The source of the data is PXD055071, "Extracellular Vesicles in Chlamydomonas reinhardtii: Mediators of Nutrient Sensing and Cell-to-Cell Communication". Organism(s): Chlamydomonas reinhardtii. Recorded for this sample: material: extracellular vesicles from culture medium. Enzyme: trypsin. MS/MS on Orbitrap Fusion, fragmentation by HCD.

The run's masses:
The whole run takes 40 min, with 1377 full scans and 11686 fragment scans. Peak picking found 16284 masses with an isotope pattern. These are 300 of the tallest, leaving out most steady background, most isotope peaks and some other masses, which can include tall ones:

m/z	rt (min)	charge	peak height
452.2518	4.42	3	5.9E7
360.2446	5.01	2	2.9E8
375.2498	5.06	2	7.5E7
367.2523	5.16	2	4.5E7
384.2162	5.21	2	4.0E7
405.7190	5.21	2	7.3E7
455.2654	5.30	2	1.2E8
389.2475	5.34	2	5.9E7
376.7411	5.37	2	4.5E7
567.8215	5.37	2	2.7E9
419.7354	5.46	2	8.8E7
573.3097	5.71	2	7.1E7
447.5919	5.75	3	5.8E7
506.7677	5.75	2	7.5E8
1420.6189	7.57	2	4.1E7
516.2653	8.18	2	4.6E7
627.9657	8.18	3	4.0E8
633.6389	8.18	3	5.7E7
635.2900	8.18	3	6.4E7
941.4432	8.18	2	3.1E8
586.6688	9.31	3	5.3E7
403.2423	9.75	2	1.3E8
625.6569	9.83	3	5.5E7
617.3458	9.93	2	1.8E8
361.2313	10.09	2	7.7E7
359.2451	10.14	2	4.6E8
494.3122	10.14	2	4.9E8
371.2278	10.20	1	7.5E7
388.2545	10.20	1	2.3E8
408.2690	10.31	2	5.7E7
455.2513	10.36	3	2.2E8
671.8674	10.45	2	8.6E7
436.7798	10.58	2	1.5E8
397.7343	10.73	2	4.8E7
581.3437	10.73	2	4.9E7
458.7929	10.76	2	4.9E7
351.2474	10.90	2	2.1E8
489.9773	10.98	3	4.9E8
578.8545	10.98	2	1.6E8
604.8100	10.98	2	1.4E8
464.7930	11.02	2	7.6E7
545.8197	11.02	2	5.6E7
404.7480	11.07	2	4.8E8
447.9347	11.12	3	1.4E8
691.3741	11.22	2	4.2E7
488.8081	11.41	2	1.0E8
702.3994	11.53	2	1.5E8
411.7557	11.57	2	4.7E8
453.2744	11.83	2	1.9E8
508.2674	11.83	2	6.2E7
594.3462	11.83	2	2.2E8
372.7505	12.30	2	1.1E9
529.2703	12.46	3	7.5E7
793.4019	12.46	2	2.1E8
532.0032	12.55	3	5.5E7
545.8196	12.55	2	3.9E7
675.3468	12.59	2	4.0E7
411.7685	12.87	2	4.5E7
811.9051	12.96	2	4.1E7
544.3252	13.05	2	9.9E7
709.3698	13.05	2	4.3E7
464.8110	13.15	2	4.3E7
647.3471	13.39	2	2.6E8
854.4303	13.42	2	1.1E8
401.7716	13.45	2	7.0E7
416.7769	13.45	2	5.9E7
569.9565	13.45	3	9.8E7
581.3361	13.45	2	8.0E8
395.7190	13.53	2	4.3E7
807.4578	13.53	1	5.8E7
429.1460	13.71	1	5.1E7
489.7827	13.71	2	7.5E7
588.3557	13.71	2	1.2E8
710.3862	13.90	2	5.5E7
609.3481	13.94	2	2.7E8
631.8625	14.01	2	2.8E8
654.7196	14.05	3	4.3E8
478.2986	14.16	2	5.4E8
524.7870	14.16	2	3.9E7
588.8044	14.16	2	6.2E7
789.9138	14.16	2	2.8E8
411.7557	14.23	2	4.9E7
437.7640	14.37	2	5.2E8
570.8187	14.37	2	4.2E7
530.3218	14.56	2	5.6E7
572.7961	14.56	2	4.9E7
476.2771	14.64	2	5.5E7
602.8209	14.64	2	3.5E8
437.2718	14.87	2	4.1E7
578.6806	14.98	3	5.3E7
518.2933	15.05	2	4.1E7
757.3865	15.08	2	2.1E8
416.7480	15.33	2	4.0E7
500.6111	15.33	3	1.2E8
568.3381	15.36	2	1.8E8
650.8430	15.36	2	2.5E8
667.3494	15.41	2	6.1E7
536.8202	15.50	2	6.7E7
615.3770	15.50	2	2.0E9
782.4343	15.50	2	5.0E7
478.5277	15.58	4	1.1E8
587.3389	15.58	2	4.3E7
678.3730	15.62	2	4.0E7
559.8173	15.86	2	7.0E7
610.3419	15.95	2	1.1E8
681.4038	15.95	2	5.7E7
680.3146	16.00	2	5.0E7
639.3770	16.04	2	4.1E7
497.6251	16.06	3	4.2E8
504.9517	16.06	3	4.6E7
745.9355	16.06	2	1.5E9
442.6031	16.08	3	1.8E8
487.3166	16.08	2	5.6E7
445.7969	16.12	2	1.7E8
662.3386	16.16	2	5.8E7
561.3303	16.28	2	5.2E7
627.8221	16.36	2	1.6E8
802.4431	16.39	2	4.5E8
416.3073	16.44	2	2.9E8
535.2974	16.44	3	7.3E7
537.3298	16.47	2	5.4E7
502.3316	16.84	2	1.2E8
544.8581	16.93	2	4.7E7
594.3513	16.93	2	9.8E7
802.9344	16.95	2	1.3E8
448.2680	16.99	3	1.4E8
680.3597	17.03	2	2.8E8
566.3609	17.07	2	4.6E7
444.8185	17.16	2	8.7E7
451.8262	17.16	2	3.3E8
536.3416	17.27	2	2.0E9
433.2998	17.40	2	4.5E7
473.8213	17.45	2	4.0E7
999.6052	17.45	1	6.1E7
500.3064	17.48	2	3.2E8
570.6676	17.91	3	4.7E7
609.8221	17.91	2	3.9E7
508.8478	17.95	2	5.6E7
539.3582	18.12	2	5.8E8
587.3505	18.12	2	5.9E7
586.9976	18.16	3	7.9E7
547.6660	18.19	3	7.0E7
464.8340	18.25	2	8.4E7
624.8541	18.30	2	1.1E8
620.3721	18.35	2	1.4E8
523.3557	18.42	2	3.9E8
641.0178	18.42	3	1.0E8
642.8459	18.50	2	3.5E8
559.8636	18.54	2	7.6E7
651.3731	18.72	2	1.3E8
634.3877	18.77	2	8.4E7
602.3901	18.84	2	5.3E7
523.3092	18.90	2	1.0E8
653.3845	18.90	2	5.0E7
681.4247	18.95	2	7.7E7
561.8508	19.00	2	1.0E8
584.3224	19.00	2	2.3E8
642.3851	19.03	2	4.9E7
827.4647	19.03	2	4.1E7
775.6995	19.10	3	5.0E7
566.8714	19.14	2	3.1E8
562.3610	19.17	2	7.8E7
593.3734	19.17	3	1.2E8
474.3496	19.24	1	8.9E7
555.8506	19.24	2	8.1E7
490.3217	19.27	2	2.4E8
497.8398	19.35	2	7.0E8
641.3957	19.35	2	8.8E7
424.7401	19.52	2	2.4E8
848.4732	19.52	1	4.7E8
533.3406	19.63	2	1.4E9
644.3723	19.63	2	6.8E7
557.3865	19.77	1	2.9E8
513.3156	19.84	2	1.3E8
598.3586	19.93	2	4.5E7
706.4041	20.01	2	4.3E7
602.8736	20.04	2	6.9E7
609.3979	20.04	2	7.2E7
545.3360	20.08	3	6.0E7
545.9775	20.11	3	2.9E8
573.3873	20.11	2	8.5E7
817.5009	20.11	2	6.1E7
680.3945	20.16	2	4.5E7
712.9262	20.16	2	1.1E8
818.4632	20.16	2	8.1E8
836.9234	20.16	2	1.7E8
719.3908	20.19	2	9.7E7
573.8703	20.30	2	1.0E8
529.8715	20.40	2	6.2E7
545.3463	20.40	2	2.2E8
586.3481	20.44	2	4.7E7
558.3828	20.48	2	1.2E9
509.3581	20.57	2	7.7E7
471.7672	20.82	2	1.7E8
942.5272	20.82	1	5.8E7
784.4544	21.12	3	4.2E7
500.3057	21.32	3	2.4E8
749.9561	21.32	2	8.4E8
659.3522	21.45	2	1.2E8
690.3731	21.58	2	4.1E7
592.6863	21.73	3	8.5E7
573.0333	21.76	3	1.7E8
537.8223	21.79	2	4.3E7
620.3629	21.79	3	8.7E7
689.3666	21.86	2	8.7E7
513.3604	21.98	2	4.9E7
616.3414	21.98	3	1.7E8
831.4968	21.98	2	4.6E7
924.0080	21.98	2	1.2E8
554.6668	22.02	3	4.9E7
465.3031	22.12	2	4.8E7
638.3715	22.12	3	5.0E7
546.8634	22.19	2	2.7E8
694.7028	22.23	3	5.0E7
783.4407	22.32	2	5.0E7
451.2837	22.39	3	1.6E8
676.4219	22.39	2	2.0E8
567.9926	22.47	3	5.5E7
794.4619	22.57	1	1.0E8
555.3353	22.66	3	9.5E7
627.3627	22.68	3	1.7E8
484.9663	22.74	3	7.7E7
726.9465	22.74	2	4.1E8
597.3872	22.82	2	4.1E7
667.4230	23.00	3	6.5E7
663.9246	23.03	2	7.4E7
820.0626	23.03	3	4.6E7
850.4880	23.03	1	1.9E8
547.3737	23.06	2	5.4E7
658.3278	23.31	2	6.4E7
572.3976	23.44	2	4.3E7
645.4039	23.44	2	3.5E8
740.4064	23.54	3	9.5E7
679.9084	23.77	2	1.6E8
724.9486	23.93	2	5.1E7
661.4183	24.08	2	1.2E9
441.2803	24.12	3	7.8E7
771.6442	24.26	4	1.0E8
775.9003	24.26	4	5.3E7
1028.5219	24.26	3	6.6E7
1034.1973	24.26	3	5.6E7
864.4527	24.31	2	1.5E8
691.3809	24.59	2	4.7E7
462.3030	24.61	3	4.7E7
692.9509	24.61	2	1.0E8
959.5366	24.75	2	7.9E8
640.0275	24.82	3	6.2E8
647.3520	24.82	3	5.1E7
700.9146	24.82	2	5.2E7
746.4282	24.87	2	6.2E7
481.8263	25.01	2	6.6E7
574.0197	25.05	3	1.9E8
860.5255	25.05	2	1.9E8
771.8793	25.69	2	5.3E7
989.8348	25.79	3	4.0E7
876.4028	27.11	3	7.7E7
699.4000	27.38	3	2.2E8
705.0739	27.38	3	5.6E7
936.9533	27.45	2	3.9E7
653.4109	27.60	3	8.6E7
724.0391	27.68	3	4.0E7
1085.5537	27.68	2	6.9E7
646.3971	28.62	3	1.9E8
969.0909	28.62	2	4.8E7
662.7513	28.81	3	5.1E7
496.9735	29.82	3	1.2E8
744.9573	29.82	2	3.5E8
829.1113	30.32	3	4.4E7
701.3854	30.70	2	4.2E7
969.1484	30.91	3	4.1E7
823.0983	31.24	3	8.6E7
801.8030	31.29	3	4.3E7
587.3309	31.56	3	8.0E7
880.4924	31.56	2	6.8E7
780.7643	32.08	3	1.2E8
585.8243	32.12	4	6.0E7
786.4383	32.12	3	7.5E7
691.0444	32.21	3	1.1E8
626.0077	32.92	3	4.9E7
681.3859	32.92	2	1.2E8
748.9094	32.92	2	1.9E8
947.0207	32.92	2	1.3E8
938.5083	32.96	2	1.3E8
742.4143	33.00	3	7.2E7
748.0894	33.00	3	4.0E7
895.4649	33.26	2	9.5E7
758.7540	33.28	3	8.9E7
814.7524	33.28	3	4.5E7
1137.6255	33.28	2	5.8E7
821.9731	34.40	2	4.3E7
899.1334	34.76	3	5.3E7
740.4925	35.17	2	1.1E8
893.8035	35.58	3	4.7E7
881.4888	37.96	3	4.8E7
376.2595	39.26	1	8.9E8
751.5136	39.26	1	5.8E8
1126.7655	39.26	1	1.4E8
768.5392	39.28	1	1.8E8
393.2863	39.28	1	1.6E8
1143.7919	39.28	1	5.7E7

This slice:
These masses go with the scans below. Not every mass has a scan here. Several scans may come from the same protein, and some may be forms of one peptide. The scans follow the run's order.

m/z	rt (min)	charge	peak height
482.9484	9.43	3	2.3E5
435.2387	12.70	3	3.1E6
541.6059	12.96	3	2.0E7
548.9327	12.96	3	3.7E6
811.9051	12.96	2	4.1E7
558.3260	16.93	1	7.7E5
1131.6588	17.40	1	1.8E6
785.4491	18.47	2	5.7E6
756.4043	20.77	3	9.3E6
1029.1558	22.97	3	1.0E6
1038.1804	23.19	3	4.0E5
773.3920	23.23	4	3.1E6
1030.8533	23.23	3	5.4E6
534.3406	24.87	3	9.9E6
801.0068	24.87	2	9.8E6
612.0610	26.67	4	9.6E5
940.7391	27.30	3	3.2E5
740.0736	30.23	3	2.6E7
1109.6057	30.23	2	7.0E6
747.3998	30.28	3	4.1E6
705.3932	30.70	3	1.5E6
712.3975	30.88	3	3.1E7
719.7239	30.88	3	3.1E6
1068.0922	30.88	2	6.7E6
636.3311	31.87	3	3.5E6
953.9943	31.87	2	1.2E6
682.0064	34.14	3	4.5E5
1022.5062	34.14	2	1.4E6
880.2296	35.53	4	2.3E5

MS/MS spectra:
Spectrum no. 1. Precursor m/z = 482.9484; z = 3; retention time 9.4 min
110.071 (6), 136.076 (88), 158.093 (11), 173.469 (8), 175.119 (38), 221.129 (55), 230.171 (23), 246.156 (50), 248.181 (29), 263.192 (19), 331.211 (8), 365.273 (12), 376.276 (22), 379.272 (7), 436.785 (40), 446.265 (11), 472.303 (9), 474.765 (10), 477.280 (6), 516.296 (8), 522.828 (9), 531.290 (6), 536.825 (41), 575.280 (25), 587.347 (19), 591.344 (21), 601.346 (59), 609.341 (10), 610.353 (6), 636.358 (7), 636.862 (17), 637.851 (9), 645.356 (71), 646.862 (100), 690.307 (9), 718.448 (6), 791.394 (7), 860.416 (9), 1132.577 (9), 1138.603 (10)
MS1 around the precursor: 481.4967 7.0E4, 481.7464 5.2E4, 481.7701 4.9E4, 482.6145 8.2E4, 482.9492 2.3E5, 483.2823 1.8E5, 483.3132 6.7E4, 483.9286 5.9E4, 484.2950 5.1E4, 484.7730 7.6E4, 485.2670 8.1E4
Ion assignments:
175.119: y1+
246.156: y2+
575.280: y5+
690.307: y6+
860.416: y8+
379.272: b3++
436.785: b4++
472.303: b5++
536.825: b6++
601.346: b7++
636.862: b8++
158.093: y1-NH3+
230.171: intact tag
Proposed sequence: [TMT6plex]-K[TMT6plex]GIDAEEAR
Confidence: almost certain, 99%
From: Importin subunit alpha (CHLRE_04g215850v5, A8J9Q1)

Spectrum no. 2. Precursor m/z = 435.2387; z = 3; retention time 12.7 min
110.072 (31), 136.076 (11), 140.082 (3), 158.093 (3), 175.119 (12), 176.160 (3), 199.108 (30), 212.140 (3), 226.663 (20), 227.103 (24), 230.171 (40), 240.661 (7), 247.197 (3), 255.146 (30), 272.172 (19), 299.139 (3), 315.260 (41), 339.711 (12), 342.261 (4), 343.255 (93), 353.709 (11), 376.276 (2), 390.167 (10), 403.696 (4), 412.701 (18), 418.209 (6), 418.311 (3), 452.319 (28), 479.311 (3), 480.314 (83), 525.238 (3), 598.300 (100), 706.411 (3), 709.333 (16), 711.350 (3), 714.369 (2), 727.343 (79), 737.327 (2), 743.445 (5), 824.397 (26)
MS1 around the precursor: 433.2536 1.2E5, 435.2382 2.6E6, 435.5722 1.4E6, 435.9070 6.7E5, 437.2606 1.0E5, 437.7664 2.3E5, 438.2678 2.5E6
Ion assignments:
175.119: y1+
272.172: y2+
598.300: y4+
727.343: y5+
824.397: y6+
412.701: y6++
343.255: b1+
480.314: b2+
240.661: b2++
706.411: b4+
353.709: b4++
158.093: y1-NH3+
255.146: y2-NH3+
418.209: y3-NH3+
709.333: y5-H2O+
403.696: y6-H2O++
315.260: a1+
452.319: a2+
199.108: int PE-CO
227.103: int PE
390.167: int PEY
110.072: H immonium
136.076: Y immonium
230.171: intact tag
Proposed sequence: [TMT6plex]-IHPEYYPR
Confidence: almost certain, 99%
From: Fibrocystin-L (CHLRE_07g340450v5, A0A2K3DKH4)

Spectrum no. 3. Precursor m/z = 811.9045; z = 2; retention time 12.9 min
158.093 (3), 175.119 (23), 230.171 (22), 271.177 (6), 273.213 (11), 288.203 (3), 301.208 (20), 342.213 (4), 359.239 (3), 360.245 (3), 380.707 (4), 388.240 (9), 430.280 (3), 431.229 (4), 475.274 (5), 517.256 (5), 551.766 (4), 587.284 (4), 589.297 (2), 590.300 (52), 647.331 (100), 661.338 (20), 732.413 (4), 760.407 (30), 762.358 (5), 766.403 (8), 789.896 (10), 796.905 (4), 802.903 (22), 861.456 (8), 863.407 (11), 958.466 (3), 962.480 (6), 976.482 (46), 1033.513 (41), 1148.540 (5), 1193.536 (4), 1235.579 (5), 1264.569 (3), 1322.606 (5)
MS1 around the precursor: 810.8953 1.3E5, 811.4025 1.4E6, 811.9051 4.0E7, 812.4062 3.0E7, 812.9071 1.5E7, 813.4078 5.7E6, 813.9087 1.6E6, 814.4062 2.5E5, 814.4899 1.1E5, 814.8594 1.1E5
Ion assignments:
175.119: y1+
288.203: y2+
359.239: y3+
430.280: y4+
647.331: y6+
762.358: y7+
863.407: y8+
962.480: y9+
517.256: y10++
1148.540: y11+
1235.579: y12+
1322.606: y13+
301.208: b1+
388.240: b2+
475.274: b3+
590.300: b4+
661.338: b5+
760.407: b6+
861.456: b7+
976.482: b8+
1033.513: b9+
1193.536: b10+
1264.569: b11+
158.093: y1-NH3+
271.177: y2-NH3+
342.213: y3-NH3+
958.466: b8-H2O+
273.213: a1+
360.245: a2+
732.413: a6+
802.903: p-H2O++
230.171: intact tag
Proposed sequence: [TMT6plex]-ASSDAVTDGC[Carbamidomethyl]AALR
Confidence: almost certain, 99%
From: Fibrocystin-L (CHLRE_07g340450v5, A0A2K3DKH4)

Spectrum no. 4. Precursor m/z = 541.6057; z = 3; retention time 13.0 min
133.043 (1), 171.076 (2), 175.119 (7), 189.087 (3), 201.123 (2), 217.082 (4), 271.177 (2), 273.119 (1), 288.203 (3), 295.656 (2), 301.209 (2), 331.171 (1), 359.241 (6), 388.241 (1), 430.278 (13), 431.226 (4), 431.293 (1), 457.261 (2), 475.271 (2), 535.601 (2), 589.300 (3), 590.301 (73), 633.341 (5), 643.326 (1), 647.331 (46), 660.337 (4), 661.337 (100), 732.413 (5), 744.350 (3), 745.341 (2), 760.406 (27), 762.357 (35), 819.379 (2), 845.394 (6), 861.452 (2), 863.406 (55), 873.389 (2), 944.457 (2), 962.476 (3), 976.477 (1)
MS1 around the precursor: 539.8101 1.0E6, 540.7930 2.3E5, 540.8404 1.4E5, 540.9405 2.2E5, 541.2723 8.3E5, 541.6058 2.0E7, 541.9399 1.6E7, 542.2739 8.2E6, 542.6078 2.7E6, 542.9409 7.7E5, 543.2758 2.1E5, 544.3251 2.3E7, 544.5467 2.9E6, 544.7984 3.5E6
The same neutral mass as scan 3, in a different charge state and at about the same time. The peaks in common include scan 3's y1+, y2+, y3+, y4+, y6+, y7+, y8+ and y9+.
Ion assignments:
175.119: y1+
288.203: y2+
359.241: y3+
430.278: y4+
295.656: y5++
647.331: y6+
762.357: y7+
863.406: y8+
962.476: y9+
301.209: b1+
388.241: b2+
475.271: b3+
590.301: b4+
661.337: b5+
760.406: b6+
861.452: b7+
976.477: b8+
271.177: y2-NH3+
744.350: y7-H2O+
845.394: y8-H2O+
944.457: y9-H2O+
457.261: b3-H2O+
643.326: b5-H2O+
633.341: a5+
732.413: a6+
535.601: p-H2O+++
189.087: int TD-CO
201.123: int VT
217.082: int TD
133.043: C(cam) immonium
Proposed sequence: [TMT6plex]-ASSDAVTDGC[Carbamidomethyl]AALR
Confidence: almost certain, 99%
From: Fibrocystin-L (CHLRE_07g340450v5, A0A2K3DKH4)

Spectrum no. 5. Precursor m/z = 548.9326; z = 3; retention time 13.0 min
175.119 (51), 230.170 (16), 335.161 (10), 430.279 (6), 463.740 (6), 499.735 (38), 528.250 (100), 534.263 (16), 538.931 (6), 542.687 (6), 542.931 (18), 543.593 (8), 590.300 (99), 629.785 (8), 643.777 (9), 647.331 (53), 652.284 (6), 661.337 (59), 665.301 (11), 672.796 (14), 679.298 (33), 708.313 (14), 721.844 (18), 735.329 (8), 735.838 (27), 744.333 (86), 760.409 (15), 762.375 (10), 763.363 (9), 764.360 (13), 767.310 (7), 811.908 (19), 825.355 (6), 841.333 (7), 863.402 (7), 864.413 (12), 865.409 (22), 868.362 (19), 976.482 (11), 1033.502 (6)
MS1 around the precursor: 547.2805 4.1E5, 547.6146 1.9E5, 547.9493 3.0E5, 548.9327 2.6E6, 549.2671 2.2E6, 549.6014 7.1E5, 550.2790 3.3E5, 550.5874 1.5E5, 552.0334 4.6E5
Relative to scan 4, the neutral mass is about 21.98 Da heavier. Recurring here: scan 4's b4+, b5+, b6+, y1+, y4+ and y6+.
Ion assignments:
175.119: y1+
430.279: y4+
647.331: y6+
528.250: y10++
672.796: y13++
590.300: b4+
661.337: b5+
760.409: b6+
767.310: y7-NH3+
868.362: y8-NH3+
542.931: p-H2O+++
230.170: intact tag
Proposed sequence: [TMT6plex]-ASSDAVTDGC[Carbamidomethyl]AALR and a sodium ion in place of a proton (+21.982 Da), position not fixed by the fragments
Confidence: highly likely, 90%
From: Fibrocystin-L (CHLRE_07g340450v5, A0A2K3DKH4)

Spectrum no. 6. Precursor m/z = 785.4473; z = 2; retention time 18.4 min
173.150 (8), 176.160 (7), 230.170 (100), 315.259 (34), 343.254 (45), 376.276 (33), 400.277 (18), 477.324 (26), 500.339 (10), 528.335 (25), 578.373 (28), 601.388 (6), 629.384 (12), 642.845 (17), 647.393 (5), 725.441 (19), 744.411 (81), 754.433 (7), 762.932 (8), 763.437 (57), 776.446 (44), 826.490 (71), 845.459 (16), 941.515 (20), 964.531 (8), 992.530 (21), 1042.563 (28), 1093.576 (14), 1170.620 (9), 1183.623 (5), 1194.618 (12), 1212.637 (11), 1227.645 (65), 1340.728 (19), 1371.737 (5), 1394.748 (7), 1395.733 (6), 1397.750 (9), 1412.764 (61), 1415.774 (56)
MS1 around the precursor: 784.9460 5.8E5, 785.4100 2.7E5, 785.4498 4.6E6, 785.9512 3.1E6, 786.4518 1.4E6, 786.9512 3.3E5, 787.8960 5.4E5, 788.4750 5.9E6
Ion assignments:
376.276: y1+
477.324: y2+
578.373: y3+
725.441: y4+
826.490: y5+
941.515: y6+
1042.563: y7+
1170.620: y8+
1227.645: y9+
343.254: b1+
400.277: b2+
528.335: b3+
629.384: b4+
744.411: b5+
845.459: b6+
992.530: b7+
1093.576: b8+
1194.618: b9+
315.259: a1+
500.339: a3+
601.388: a4+
964.531: a7+
776.446: p-H2O++
230.170: intact tag
Proposed sequence: [TMT6plex]-IGQTDTFTTK[TMT6plex]
Confidence: almost certain, 99%
From: Pherophorin domain-containing protein (CHLRE_09g389050v5, A0A2K3DDN3)

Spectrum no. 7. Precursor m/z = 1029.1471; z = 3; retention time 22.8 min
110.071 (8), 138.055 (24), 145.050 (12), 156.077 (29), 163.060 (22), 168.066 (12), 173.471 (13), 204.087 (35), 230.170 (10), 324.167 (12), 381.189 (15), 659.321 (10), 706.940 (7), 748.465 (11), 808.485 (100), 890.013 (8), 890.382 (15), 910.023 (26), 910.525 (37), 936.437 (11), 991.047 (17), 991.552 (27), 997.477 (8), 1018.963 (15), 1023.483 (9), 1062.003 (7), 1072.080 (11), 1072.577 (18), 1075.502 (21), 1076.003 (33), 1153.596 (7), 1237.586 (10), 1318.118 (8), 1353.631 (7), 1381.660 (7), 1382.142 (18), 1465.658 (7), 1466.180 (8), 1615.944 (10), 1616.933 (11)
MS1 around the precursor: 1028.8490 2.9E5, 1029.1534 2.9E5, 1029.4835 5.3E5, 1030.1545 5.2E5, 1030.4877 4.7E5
Ion assignments:
156.077: y1+
324.167: y3+
381.189: y4+
936.437: y9+
659.321: b4+
1018.963: b17++
1075.502: b18++
1237.586: b21++
1023.483: p-NH3+++
110.071: H immonium
230.170: intact tag
1076.003: b18++ 13C
Proposed sequence: [TMT6plex]-NEADC[Carbamidomethyl]GEASFTRPDGTVIPLNC[Carbamidomethyl]AGPAH
Confidence: highly likely, 90%
From: Fibrocystin-L (CHLRE_07g340450v5, A0A2K3DKH4)

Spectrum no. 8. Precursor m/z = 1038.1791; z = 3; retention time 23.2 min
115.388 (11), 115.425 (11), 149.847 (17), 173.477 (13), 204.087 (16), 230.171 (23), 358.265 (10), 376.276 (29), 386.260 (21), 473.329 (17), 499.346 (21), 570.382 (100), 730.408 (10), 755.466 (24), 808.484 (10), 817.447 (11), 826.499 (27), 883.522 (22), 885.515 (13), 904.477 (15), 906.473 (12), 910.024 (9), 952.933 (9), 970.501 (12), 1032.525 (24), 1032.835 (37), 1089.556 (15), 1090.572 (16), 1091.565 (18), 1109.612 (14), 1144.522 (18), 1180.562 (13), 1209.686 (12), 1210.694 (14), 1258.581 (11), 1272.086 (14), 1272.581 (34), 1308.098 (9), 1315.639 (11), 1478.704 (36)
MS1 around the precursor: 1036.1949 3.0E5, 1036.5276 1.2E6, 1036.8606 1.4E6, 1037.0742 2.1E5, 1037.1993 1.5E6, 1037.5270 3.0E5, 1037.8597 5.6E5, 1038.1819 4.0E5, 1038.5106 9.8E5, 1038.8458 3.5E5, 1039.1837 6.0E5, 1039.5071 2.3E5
Ion assignments: none
Proposed sequence: no confident match

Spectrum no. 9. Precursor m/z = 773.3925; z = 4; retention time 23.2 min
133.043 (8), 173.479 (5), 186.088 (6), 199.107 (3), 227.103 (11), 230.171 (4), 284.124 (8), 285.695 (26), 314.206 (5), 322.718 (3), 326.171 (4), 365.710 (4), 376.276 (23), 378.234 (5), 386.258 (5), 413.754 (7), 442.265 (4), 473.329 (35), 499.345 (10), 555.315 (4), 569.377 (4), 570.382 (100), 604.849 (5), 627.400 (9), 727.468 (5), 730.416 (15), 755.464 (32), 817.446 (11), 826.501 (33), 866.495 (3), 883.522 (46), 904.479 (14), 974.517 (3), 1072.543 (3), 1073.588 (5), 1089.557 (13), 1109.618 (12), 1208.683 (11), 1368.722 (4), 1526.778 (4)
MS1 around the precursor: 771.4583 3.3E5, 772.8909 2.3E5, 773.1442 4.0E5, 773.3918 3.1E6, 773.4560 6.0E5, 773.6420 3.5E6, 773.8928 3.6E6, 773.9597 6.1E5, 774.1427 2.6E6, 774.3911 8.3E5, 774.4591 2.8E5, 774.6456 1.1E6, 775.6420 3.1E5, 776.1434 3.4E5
Ion assignments:
376.276: y1+
473.329: y2+
285.695: y3++
730.416: y4+
365.710: y4++
817.446: y5+
904.479: y6+
1089.557: y8+
386.258: b2+
499.345: b3+
570.382: b4+
627.400: b5+
755.464: b6+
826.501: b7+
883.522: b8+
1109.618: b10+
1208.683: b11+
1368.722: b12+
1526.778: b14+
866.495: b8-NH3+
727.468: a6+
186.088: int GQ
199.107: int PE-CO
227.103: int PE
284.124: int GPE
326.171: int PEV
133.043: C(cam) immonium
230.171: intact tag
Proposed sequence: [TMT6plex]-GVLAGQAGPEVC[Carbamidomethyl]SAC[Carbamidomethyl]TTLGQSSC[Carbamidomethyl]PPK[TMT6plex]
Confidence: almost certain, 99%
From: Fibrocystin-L (CHLRE_07g340450v5, A0A2K3DKH4)

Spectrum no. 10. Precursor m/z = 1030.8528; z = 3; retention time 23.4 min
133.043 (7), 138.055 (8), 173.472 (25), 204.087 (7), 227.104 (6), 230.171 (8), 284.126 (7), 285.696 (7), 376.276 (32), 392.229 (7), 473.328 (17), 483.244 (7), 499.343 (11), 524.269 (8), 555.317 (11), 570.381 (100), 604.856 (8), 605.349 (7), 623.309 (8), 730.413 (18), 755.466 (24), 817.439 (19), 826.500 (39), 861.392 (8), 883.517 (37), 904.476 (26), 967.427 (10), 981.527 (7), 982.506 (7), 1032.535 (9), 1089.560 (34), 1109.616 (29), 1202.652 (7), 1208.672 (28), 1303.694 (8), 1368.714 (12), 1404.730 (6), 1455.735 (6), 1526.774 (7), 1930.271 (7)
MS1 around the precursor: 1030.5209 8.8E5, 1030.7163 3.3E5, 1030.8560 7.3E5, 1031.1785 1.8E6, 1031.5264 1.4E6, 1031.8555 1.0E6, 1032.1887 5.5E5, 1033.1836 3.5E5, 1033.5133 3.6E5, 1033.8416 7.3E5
The same neutral mass as scan 9, in a different charge state and at about the same time. Recurring here: that scan's b14+, y1+, y2+, y3++, y4+, y5+, y6+ and y8+.
Ion assignments:
376.276: y1+
473.328: y2+
285.696: y3++
730.413: y4+
817.439: y5+
904.476: y6+
1032.535: y7+
1089.560: y8+
1202.652: y9+
1303.694: y10+
1404.730: y11+
499.343: b3+
570.381: b4+
755.466: b6+
826.500: b7+
883.517: b8+
1109.616: b10+
1208.672: b11+
1368.714: b12+
1455.735: b13+
1526.774: b14+
227.104: int PE
284.126: int GPE
133.043: C(cam) immonium
230.171: intact tag
Proposed sequence: [TMT6plex]-GVLAGQAGPEVC[Carbamidomethyl]SAC[Carbamidomethyl]TTLGQSSC[Carbamidomethyl]PPK[TMT6plex]
Confidence: almost certain, 99%
From: Fibrocystin-L (CHLRE_07g340450v5, A0A2K3DKH4)

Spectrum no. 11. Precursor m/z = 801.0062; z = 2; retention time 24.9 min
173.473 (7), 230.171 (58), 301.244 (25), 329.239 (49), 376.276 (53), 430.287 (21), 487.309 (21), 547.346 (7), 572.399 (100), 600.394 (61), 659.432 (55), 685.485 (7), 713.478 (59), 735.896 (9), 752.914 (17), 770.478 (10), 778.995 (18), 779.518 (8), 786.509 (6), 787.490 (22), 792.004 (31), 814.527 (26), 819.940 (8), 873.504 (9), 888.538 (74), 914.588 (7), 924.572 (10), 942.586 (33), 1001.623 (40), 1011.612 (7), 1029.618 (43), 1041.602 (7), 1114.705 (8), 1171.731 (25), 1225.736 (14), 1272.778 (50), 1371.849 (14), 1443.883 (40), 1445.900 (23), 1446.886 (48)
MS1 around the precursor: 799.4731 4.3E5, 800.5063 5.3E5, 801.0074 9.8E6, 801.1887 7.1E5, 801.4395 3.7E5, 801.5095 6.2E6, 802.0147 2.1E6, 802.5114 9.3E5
Ion assignments:
376.276: y1+
572.399: y3+
659.432: y4+
787.490: y5+
888.538: y6+
1001.623: y7+
1114.705: y8+
1171.731: y9+
1272.778: y10+
329.239: b1+
430.287: b2+
487.309: b3+
600.394: b4+
713.478: b5+
814.527: b6+
942.586: b7+
1029.618: b8+
1225.736: b10+
924.572: b7-H2O+
1011.612: b8-H2O+
301.244: a1+
685.485: a5+
914.588: a7+
792.004: p-H2O++
230.171: intact tag
Proposed sequence: [TMT6plex]-VTGLITQSPVK[TMT6plex]
Confidence: almost certain, 99%
From: Fibrocystin-L (CHLRE_07g340450v5, A0A2K3DKH4)

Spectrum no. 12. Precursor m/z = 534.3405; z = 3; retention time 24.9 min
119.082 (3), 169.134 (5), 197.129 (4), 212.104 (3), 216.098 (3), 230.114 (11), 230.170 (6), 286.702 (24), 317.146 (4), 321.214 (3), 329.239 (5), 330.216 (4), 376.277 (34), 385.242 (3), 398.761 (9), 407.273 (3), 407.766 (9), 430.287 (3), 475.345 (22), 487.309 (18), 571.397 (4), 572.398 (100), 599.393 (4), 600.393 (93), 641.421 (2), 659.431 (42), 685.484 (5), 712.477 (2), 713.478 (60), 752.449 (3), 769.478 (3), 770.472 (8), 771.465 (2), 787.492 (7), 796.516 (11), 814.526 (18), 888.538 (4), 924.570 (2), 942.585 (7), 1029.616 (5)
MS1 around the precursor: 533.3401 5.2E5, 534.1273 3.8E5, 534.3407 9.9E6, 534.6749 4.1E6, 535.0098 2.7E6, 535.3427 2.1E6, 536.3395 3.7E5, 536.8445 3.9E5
Same neutral mass as scan 11, in a different charge state and at about the same time. Shared peaks include that scan's b6+, b7+, b8+, y1+, y3+, y4+, y5+ and y6+.
Ion assignments:
376.277: y1+
475.345: y2+
572.398: y3+
286.702: y3++
659.431: y4+
330.216: y4++
787.492: y5+
888.538: y6+
329.239: b1+
430.287: b2+
487.309: b3+
600.393: b4+
713.478: b5+
814.526: b6+
942.585: b7+
1029.616: b8+
641.421: y4-H2O+
321.214: y4-H2O++
769.478: y5-H2O+
385.242: y5-H2O++
796.516: b6-H2O+
924.570: b7-H2O+
685.484: a5+
169.134: int PV-CO
197.129: int PV
212.104: int TQ-H2O
216.098: int QS
230.114: int TQ
317.146: int TQS
230.170: intact tag
Proposed sequence: [TMT6plex]-VTGLITQSPVK[TMT6plex]
Confidence: almost certain, 99%
From: Fibrocystin-L (CHLRE_07g340450v5, A0A2K3DKH4)

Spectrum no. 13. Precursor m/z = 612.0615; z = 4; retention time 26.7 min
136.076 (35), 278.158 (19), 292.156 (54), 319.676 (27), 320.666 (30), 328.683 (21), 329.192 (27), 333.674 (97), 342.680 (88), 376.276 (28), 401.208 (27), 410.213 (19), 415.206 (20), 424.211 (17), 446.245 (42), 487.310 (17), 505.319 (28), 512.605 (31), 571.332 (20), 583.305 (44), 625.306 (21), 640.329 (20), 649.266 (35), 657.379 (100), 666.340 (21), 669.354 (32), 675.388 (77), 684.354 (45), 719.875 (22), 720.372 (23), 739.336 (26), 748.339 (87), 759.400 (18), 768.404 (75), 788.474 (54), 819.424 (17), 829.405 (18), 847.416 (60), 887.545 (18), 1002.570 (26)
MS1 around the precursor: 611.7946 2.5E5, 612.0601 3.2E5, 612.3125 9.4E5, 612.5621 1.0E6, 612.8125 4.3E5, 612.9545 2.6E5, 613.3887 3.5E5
Ion assignments: none
Proposed sequence: none found

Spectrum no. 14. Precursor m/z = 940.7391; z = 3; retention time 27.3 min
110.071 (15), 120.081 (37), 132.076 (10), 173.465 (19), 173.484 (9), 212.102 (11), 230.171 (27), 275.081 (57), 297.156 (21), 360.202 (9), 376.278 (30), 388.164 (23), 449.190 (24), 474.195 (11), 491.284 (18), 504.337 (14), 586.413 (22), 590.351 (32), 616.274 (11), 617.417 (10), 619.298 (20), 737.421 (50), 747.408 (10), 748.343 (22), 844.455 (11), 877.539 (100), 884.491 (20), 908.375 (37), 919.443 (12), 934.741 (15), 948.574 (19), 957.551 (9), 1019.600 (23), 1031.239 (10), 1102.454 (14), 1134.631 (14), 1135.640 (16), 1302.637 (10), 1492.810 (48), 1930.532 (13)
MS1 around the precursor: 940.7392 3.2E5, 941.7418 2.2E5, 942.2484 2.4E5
Ion assignments:
449.190: y4+
619.298: y6+
748.343: y7+
908.375: y8+
1102.454: y10+
491.284: b3+
590.351: b4+
737.421: b5+
884.491: b6+
1302.637: b10+
934.741: p-NH3+++
275.081: int GC[Carbamidomethyl]G
388.164: int GLGC[Carbamidomethyl]
110.071: H immonium
120.081: F immonium
230.171: intact tag
Proposed sequence: [TMT6plex]-GGFVFFSTDDADDNGHC[Carbamidomethyl]EGLGC[Carbamidomethyl]GR as its M+1 isotope
Confidence: more likely than not, 80%
Next best: [TMT6plex]-GGFVFFSTDDADDN[Deamidated]GHC[Carbamidomethyl]EGLGC[Carbamidomethyl]GR (less likely, 5%)
Deamidation and a 13C precursor both add about 1 Da.
From: Pherophorin domain-containing protein (CHLRE_09g389050v5, A0A2K3DDN3)

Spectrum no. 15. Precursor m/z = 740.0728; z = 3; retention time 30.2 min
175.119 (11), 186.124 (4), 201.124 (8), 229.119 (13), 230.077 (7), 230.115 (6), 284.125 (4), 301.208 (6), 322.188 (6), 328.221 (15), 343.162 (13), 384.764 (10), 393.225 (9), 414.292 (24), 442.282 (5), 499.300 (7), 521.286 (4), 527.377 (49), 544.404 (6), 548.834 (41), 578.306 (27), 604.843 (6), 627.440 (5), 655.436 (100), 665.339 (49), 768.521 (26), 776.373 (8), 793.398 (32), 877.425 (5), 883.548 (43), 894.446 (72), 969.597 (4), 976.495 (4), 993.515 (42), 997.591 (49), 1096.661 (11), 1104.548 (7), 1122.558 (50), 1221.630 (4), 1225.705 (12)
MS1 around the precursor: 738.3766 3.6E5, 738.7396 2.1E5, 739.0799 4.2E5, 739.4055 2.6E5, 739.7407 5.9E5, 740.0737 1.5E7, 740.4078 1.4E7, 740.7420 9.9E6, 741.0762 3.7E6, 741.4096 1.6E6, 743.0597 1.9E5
Ion assignments:
175.119: y1+
322.188: y2+
393.225: y3+
521.286: y4+
578.306: y5+
665.339: y6+
793.398: y7+
894.446: y8+
993.515: y9+
1122.558: y10+
1221.630: y11+
301.208: b1+
414.292: b2+
527.377: b3+
655.436: b4+
768.521: b5+
883.548: b6+
997.591: b7+
1096.661: b8+
1225.705: b9+
776.373: y7-NH3+
877.425: y8-NH3+
976.495: y9-NH3+
1104.548: y10-H2O+
627.440: a4+
969.597: a7+
201.124: int VT
229.119: int LD
230.077: int DN
230.115: int TQ
343.162: int LDN
Proposed sequence: [TMT6plex]-ALLQLDNVEVTQSGQAFR
Confidence: almost certain, 99%
From: Fibrocystin-L (CHLRE_07g340450v5, A0A2K3DKH4)

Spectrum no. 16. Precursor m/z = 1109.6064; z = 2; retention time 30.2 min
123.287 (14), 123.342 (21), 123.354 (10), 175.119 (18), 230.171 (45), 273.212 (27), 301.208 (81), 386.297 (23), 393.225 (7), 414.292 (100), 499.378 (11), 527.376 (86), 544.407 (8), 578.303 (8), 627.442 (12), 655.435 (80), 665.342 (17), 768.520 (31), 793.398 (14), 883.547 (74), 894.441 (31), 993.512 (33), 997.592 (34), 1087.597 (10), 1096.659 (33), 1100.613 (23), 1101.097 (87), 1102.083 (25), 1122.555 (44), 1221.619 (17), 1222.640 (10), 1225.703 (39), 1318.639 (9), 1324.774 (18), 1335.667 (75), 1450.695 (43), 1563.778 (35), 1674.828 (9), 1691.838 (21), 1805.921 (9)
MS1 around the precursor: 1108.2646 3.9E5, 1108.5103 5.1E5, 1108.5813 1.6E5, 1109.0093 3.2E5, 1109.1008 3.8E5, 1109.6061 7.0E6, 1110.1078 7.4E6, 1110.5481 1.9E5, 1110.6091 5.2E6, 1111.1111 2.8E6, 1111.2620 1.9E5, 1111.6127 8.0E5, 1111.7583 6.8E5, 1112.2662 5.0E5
The same neutral mass as scan 15, at another charge and at about the same time. The peaks in common include that scan's y3+, y5+, y6+, y7+, y8+, y9+, y10+ and y11+.
Ion assignments:
175.119: y1+
393.225: y3+
578.303: y5+
665.342: y6+
793.398: y7+
894.441: y8+
993.512: y9+
1122.555: y10+
1221.619: y11+
1335.667: y12+
1450.695: y13+
1563.778: y14+
1691.838: y15+
301.208: b1+
414.292: b2+
527.376: b3+
655.435: b4+
768.520: b5+
883.547: b6+
997.592: b7+
1096.659: b8+
1225.703: b9+
1324.774: b10+
1318.639: y12-NH3+
273.212: a1+
386.297: a2+
499.378: a3+
627.442: a4+
1101.097: p-NH3++
230.171: intact tag
Proposed sequence: [TMT6plex]-ALLQLDNVEVTQSGQAFR
Confidence: almost certain, 99%
From: Fibrocystin-L (CHLRE_07g340450v5, A0A2K3DKH4)

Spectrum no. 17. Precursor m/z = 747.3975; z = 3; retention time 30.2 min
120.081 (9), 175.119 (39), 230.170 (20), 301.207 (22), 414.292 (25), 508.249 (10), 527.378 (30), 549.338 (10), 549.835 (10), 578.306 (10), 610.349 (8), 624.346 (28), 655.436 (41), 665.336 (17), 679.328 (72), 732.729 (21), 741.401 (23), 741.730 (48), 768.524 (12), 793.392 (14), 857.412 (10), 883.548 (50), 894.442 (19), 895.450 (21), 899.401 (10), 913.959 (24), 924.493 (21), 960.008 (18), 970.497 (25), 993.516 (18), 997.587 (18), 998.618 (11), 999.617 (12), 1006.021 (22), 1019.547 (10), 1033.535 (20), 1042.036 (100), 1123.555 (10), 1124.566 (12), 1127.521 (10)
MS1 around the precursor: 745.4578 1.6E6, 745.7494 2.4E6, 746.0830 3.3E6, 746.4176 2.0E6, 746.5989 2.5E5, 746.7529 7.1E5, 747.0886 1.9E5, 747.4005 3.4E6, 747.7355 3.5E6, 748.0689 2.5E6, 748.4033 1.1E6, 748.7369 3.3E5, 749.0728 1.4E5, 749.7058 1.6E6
Relative to scan 16, this peptide measures about 21.97 Da heavier. Recurring here: scan 16's b6+, b7+, y1+, y5+, y6+, y7+, y8+ and y9+.
Ion assignments:
175.119: y1+
578.306: y5+
665.336: y6+
793.392: y7+
894.442: y8+
993.516: y9+
679.328: y12++
857.412: y15++
913.959: y16++
970.497: y17++
301.207: b1+
414.292: b2+
527.378: b3+
655.436: b4+
768.524: b5+
883.548: b6+
997.587: b7+
1127.521: y10-NH3+
741.401: p-H2O+++
741.730: p-NH3+++
120.081: F immonium
230.170: intact tag
895.450: y8+ 13C
Proposed sequence: [TMT6plex]-ALLQLDNVEVTQSGQAFR, carrying a sodium ion in place of a proton (+21.982 Da) at an undetermined site
Confidence: highly likely, 90%
From: Fibrocystin-L (CHLRE_07g340450v5, A0A2K3DKH4)

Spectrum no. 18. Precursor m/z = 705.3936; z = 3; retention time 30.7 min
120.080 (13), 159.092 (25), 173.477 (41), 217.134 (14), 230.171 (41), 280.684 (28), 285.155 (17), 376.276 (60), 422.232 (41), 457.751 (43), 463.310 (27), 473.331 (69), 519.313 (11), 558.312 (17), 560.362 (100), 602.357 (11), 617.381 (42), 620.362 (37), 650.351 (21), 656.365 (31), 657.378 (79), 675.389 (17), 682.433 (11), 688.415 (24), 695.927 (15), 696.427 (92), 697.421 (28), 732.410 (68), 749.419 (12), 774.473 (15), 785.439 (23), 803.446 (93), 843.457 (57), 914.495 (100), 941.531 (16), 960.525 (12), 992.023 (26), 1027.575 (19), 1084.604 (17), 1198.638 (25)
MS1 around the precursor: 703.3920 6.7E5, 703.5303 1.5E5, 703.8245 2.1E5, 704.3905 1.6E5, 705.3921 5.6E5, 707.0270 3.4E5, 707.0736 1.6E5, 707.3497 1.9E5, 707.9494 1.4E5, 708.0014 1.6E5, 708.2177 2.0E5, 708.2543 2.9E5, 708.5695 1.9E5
Ion assignments:
376.276: y1+
473.331: y2+
560.362: y3+
280.684: y3++
675.389: y4+
732.410: y5+
803.446: y6+
558.312: b3+
657.378: b4+
843.457: b5+
914.495: b6+
1027.575: b7+
1084.604: b8+
1198.638: b9+
785.439: y6-H2O+
285.155: int LGN
159.092: W immonium
230.171: intact tag
Proposed sequence: [TMT6plex]-EQAVWALGNIAGDSPK[TMT6plex]
Confidence: almost certain, 99%
From: Importin subunit alpha (CHLRE_04g215850v5, A8J9Q1)

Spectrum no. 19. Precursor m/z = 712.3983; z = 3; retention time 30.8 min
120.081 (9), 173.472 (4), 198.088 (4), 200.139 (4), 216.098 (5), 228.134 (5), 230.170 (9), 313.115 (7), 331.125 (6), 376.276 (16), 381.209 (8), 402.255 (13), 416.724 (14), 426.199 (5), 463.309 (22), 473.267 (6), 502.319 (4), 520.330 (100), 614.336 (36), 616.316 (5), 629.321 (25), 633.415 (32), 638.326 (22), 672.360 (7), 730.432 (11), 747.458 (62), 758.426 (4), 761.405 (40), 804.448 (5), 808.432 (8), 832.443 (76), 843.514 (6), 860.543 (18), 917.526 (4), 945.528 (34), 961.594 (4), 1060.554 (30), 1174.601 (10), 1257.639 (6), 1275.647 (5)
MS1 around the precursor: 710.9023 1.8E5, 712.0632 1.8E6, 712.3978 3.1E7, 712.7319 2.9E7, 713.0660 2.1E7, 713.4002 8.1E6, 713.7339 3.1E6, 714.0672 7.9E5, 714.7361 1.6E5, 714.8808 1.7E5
Ion assignments:
376.276: y1+
463.309: y2+
520.330: y3+
633.415: y4+
747.458: y5+
860.543: y6+
961.594: y7+
402.255: b2+
614.336: b4+
761.405: b5+
832.443: b6+
945.528: b7+
1060.554: b8+
1174.601: b9+
1275.647: b10+
502.319: y3-H2O+
730.432: y5-NH3+
843.514: y6-NH3+
1257.639: b10-H2O+
804.448: a6+
917.526: a7+
198.088: int NT-H2O
200.139: int LN-CO
216.098: int NT
228.134: int LN
313.115: int DNT-H2O
331.125: int DNT
120.081: F immonium
230.170: intact tag
Proposed sequence: [TMT6plex]-ATPDFALDNTLNLGSK[TMT6plex]
Confidence: almost certain, 99%
From: Fibrocystin-L (CHLRE_07g340450v5, A0A2K3DKH4)

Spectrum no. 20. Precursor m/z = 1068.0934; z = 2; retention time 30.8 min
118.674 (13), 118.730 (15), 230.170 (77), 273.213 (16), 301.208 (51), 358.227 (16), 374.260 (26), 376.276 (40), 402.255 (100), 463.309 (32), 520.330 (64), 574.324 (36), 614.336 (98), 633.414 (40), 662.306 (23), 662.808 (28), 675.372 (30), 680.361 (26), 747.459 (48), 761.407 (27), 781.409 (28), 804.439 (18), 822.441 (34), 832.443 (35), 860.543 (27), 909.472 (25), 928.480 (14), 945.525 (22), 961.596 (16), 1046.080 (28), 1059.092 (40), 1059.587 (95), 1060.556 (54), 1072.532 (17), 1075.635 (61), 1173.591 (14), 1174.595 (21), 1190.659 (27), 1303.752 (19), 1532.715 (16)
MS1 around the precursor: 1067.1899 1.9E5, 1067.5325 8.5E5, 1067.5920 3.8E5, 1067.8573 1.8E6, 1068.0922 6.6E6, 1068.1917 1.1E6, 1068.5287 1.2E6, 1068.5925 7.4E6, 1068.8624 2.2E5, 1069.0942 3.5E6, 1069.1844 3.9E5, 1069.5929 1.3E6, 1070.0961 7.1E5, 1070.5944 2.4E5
Same neutral mass as scan 19, at another charge and at about the same time. The peaks in common include that scan's b9+, y1+, y2+, y3+, y4+, y5+, y6+ and y7+.
Ion assignments:
376.276: y1+
463.309: y2+
520.330: y3+
633.414: y4+
747.459: y5+
860.543: y6+
961.596: y7+
1075.635: y8+
1190.659: y9+
1303.752: y10+
301.208: b1+
402.255: b2+
614.336: b4+
761.407: b5+
832.443: b6+
945.525: b7+
1060.556: b8+
1174.595: b9+
909.472: y15-NH3++
273.213: a1+
374.260: a2+
1059.092: p-H2O++
1059.587: p-NH3++
230.170: intact tag
Proposed sequence: [TMT6plex]-ATPDFALDNTLNLGSK[TMT6plex]
Confidence: almost certain, 99%
From: Fibrocystin-L (CHLRE_07g340450v5, A0A2K3DKH4)

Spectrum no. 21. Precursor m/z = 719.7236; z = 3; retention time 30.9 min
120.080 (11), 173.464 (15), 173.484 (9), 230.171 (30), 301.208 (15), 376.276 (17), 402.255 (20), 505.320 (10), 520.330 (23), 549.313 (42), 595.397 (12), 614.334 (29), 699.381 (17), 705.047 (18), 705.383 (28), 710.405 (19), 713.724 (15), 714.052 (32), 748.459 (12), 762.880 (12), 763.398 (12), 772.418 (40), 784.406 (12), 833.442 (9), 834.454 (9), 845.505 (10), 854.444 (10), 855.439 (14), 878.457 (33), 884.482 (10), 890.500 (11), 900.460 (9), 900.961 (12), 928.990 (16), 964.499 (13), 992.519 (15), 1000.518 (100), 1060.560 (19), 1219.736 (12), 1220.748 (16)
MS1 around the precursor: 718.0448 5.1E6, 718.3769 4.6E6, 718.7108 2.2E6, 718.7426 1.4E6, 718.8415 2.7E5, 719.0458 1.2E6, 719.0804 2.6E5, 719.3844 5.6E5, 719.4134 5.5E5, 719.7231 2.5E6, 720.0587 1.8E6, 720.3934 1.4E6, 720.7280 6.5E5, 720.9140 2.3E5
Ion assignments: none
Proposed sequence: none found

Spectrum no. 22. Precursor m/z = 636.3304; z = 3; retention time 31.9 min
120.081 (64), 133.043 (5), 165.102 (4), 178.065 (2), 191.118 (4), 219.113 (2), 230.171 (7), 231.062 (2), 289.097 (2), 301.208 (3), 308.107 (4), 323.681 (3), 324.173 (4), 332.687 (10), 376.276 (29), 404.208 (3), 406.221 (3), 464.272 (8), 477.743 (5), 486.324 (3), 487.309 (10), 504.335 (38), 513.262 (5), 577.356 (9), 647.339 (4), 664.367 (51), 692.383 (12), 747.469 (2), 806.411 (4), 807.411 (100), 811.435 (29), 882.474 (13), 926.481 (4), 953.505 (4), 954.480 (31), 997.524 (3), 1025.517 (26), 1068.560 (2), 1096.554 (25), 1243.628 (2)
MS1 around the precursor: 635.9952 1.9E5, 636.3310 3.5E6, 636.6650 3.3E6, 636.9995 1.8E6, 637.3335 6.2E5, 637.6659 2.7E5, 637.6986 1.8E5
Ion assignments:
376.276: y1+
504.335: y2+
664.367: y3+
332.687: y3++
811.435: y4+
406.221: y4++
882.474: y5+
953.505: y6+
301.208: b1+
464.272: b2+
577.356: b3+
692.383: b4+
807.411: b5+
954.480: b6+
1025.517: b7+
1096.554: b8+
1243.628: b9+
486.324: y2-H2O+
487.309: y2-NH3+
647.339: y3-NH3+
324.173: y3-NH3++
926.481: a6+
997.524: a7+
1068.560: a8+
191.118: int FA-CO
219.113: int FA
231.062: int DD
289.097: int C[Carbamidomethyl]Q
308.107: int FC[Carbamidomethyl]
120.081: F immonium
133.043: C(cam) immonium
230.171: intact tag
Proposed sequence: [TMT6plex]-AYLDDFAAFC[Carbamidomethyl]QK[TMT6plex]
Confidence: almost certain, 99%
From: V-type proton ATPase subunit (CHLRE_03g176250v5, A8IDY0)

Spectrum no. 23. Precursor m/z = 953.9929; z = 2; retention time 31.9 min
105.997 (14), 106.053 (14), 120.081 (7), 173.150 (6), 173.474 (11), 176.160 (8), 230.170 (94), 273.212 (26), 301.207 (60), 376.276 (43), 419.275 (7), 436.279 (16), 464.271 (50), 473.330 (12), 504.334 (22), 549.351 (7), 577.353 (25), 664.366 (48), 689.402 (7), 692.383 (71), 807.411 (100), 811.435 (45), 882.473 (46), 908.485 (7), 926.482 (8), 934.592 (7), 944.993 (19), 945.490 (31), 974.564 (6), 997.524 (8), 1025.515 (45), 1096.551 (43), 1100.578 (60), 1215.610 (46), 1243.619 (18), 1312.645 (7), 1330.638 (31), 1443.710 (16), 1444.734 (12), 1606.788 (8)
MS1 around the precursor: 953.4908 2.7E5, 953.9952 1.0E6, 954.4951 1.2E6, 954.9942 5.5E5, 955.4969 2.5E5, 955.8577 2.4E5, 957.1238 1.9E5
The same neutral mass as scan 22, at another charge and at about the same time. Recurring here: that scan's b7+, b8+, b9+, y1+, y2+, y3+, y4+ and y5+.
Ion assignments:
376.276: y1+
504.334: y2+
664.366: y3+
811.435: y4+
882.473: y5+
1100.578: y7+
1215.610: y8+
1330.638: y9+
1443.710: y10+
1606.788: y11+
301.207: b1+
464.271: b2+
577.353: b3+
692.383: b4+
807.411: b5+
1025.515: b7+
1096.551: b8+
1243.619: b9+
273.212: a1+
436.279: a2+
997.524: a7+
944.993: p-H2O++
120.081: F immonium
230.170: intact tag
945.490: p-H2O++ 13C
Proposed sequence: [TMT6plex]-AYLDDFAAFC[Carbamidomethyl]QK[TMT6plex]
Confidence: almost certain, 99%
From: V-type proton ATPase subunit (CHLRE_03g176250v5, A8IDY0)

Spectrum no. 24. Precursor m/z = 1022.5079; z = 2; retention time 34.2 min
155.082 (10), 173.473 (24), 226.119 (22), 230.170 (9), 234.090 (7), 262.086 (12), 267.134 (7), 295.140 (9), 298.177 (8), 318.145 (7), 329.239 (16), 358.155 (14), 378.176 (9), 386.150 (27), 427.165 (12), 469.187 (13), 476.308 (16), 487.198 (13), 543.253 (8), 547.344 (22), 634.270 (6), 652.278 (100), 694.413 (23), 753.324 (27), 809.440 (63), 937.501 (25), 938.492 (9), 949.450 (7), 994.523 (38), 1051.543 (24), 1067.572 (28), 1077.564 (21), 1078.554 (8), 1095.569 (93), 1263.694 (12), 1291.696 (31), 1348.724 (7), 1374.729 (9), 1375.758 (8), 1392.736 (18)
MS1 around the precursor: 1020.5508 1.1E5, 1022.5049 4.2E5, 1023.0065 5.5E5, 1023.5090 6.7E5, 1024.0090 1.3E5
Ion assignments:
267.134: y2+
427.165: y3+
652.278: y6+
753.324: y7+
949.450: y9+
329.239: b1+
476.308: b2+
547.344: b3+
694.413: b4+
809.440: b5+
937.501: b6+
994.523: b7+
1095.569: b8+
1291.696: b10+
1392.736: b11+
634.270: y6-H2O+
1077.564: b8-H2O+
1374.729: b11-H2O+
1067.572: a8+
1263.694: a10+
155.082: int PG
226.119: int PGA
234.090: int C[Carbamidomethyl]T-CO
262.086: int C[Carbamidomethyl]T
298.177: int TPV
386.150: int PGAC[Carbamidomethyl]
487.198: int PGAC[Carbamidomethyl]T
230.170: intact tag
Proposed sequence: [TMT6plex]-VFAFDQGTPVTPGAC[Carbamidomethyl]TF
Confidence: almost certain, 99%
From: Fibrocystin-L (CHLRE_07g340450v5, A0A2K3DKH4)

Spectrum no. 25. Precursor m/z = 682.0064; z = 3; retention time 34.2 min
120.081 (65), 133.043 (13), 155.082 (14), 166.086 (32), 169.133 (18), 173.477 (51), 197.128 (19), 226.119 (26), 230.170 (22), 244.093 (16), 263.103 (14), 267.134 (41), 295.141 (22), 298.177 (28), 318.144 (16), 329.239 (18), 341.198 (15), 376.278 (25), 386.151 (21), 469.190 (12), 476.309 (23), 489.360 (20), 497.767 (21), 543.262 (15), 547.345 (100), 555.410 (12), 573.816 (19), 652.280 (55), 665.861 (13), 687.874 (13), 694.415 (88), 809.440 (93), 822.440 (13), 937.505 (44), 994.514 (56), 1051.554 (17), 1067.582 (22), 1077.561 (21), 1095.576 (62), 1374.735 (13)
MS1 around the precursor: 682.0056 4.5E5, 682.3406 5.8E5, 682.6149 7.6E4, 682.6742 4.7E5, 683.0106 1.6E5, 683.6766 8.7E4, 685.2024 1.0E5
Same neutral mass as scan 24, at another charge and at about the same time. Recurring here: scan 24's b3+, b4+, b5+, b6+, b7+, b8+, y2+ and y6+.
Ion assignments:
166.086: y1+
267.134: y2+
652.280: y6+
329.239: b1+
476.309: b2+
547.345: b3+
694.415: b4+
809.440: b5+
937.505: b6+
994.514: b7+
1095.576: b8+
1077.561: b8-H2O+
1374.735: b11-H2O+
1067.582: a8+
155.082: int PG
169.133: int PV-CO
197.128: int PV
226.119: int PGA
244.093: int DQ
263.103: int FD
298.177: int TPV
386.151: int PGAC[Carbamidomethyl]
120.081: F immonium
133.043: C(cam) immonium
230.170: intact tag
Proposed sequence: [TMT6plex]-VFAFDQGTPVTPGAC[Carbamidomethyl]TF
Confidence: almost certain, 99%
From: Fibrocystin-L (CHLRE_07g340450v5, A0A2K3DKH4)

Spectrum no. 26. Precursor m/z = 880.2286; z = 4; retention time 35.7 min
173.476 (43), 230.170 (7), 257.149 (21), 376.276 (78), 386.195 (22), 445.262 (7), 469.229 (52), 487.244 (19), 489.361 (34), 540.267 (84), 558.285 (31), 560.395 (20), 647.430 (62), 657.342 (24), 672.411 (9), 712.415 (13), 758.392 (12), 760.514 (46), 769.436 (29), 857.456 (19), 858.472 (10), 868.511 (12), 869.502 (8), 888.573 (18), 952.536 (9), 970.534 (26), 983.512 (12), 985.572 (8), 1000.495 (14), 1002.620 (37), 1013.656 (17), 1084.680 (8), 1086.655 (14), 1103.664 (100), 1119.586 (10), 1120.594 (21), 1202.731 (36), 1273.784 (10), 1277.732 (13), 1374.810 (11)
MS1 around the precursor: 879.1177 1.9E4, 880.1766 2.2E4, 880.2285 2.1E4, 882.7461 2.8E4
Ion assignments:
712.415: y8+
769.436: y9+
868.511: y10+
983.512: y11+
1120.594: y25++
445.262: b2+
857.456: b6+
970.534: b7+
1277.732: b10+
1374.810: b11+
952.536: b7-H2O+
230.170: intact tag
Proposed sequence: [TMT6plex]-SQPIN[Deamidated]SLPPLPPPLGPITGPDGSADVGPALAGGAR as its M+1 isotope
Confidence: more likely than not, 75%
From: Fibrocystin-L (CHLRE_07g340450v5, A0A2K3DKH4), if the peptide is right

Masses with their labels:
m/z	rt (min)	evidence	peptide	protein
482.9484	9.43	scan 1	[TMT6plex]-K[TMT6plex]GIDAEEAR	Importin subunit alpha (A8J9Q1)
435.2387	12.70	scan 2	[TMT6plex]-IHPEYYPR	Fibrocystin-L (A0A2K3DKH4)
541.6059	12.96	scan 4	[TMT6plex]-ASSDAVTDGC[Carbamidomethyl]AALR	Fibrocystin-L (A0A2K3DKH4)
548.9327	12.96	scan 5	[TMT6plex]-ASSDAVTDGC[Carbamidomethyl]AALR, carrying a sodium ion in place of a proton (+21.982 Da) at an undetermined site	Fibrocystin-L (A0A2K3DKH4)
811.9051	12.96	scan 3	[TMT6plex]-ASSDAVTDGC[Carbamidomethyl]AALR	Fibrocystin-L (A0A2K3DKH4)
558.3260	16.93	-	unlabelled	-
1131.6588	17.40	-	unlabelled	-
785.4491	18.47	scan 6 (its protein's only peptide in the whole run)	[TMT6plex]-IGQTDTFTTK[TMT6plex]	Pherophorin domain-containing protein (A0A2K3DDN3) (rests on one peptide)
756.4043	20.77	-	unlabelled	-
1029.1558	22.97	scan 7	[TMT6plex]-NEADC[Carbamidomethyl]GEASFTRPDGTVIPLNC[Carbamidomethyl]AGPAH	Fibrocystin-L (A0A2K3DKH4)
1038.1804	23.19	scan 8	unlabelled	-
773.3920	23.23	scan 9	[TMT6plex]-GVLAGQAGPEVC[Carbamidomethyl]SAC[Carbamidomethyl]TTLGQSSC[Carbamidomethyl]PPK[TMT6plex]	Fibrocystin-L (A0A2K3DKH4)
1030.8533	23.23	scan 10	[TMT6plex]-GVLAGQAGPEVC[Carbamidomethyl]SAC[Carbamidomethyl]TTLGQSSC[Carbamidomethyl]PPK[TMT6plex]	Fibrocystin-L (A0A2K3DKH4)
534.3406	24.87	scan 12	[TMT6plex]-VTGLITQSPVK[TMT6plex]	Fibrocystin-L (A0A2K3DKH4)
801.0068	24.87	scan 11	[TMT6plex]-VTGLITQSPVK[TMT6plex]	Fibrocystin-L (A0A2K3DKH4)
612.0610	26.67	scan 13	unlabelled	-
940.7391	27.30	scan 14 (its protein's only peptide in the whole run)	[TMT6plex]-GGFVFFSTDDADDNGHC[Carbamidomethyl]EGLGC[Carbamidomethyl]GR as its M+1 isotope (uncertain)	Pherophorin domain-containing protein (A0A2K3DDN3) (rests on one peptide)
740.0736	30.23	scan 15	[TMT6plex]-ALLQLDNVEVTQSGQAFR	Fibrocystin-L (A0A2K3DKH4)
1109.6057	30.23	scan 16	[TMT6plex]-ALLQLDNVEVTQSGQAFR	Fibrocystin-L (A0A2K3DKH4)
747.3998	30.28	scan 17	[TMT6plex]-ALLQLDNVEVTQSGQAFR plus a sodium ion in place of a proton (+21.982 Da), site not determined	Fibrocystin-L (A0A2K3DKH4)
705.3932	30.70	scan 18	[TMT6plex]-EQAVWALGNIAGDSPK[TMT6plex]	Importin subunit alpha (A8J9Q1)
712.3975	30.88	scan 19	[TMT6plex]-ATPDFALDNTLNLGSK[TMT6plex]	Fibrocystin-L (A0A2K3DKH4)
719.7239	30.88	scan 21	unlabelled	-
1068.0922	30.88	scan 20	[TMT6plex]-ATPDFALDNTLNLGSK[TMT6plex]	Fibrocystin-L (A0A2K3DKH4)
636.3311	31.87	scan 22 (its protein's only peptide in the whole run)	[TMT6plex]-AYLDDFAAFC[Carbamidomethyl]QK[TMT6plex]	V-type proton ATPase subunit (A8IDY0) (rests on one peptide)
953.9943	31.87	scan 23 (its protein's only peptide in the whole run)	[TMT6plex]-AYLDDFAAFC[Carbamidomethyl]QK[TMT6plex]	V-type proton ATPase subunit (A8IDY0) (rests on one peptide)
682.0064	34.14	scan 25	[TMT6plex]-VFAFDQGTPVTPGAC[Carbamidomethyl]TF	Fibrocystin-L (A0A2K3DKH4)
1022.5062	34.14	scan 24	[TMT6plex]-VFAFDQGTPVTPGAC[Carbamidomethyl]TF	Fibrocystin-L (A0A2K3DKH4)
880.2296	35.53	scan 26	[TMT6plex]-SQPIN[Deamidated]SLPPLPPPLGPITGPDGSADVGPALAGGAR as its M+1 isotope (uncertain)	Fibrocystin-L (A0A2K3DKH4), if the peptide is right

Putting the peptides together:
- Scans 1 and 18: 2 peptides of Importin subunit alpha (CHLRE_04g215850v5, A8J9Q1). These scans cover residues 14-22 and 177-192 of its 555 residues.
- Scans 2, 3, 4, 5, 7, 9, 10, 11, 12, 15, 16, 17, 19, 20, 24 and 25: 8 peptides of Fibrocystin-L (CHLRE_07g340450v5, A0A2K3DKH4). These scans cover residues 2556-2573, 2729-2736, 2854-2864, 3275-3290, 3618-3631, 3687-3712, 3828-3854 and 3886-3902 of its 4952 residues. Scan 26 may belong here too.
- Scans 6 and 14: 2 peptides of Pherophorin domain-containing protein (CHLRE_09g389050v5, A0A2K3DDN3). These scans cover residues 304-327 and 815-824 of its 2086 residues.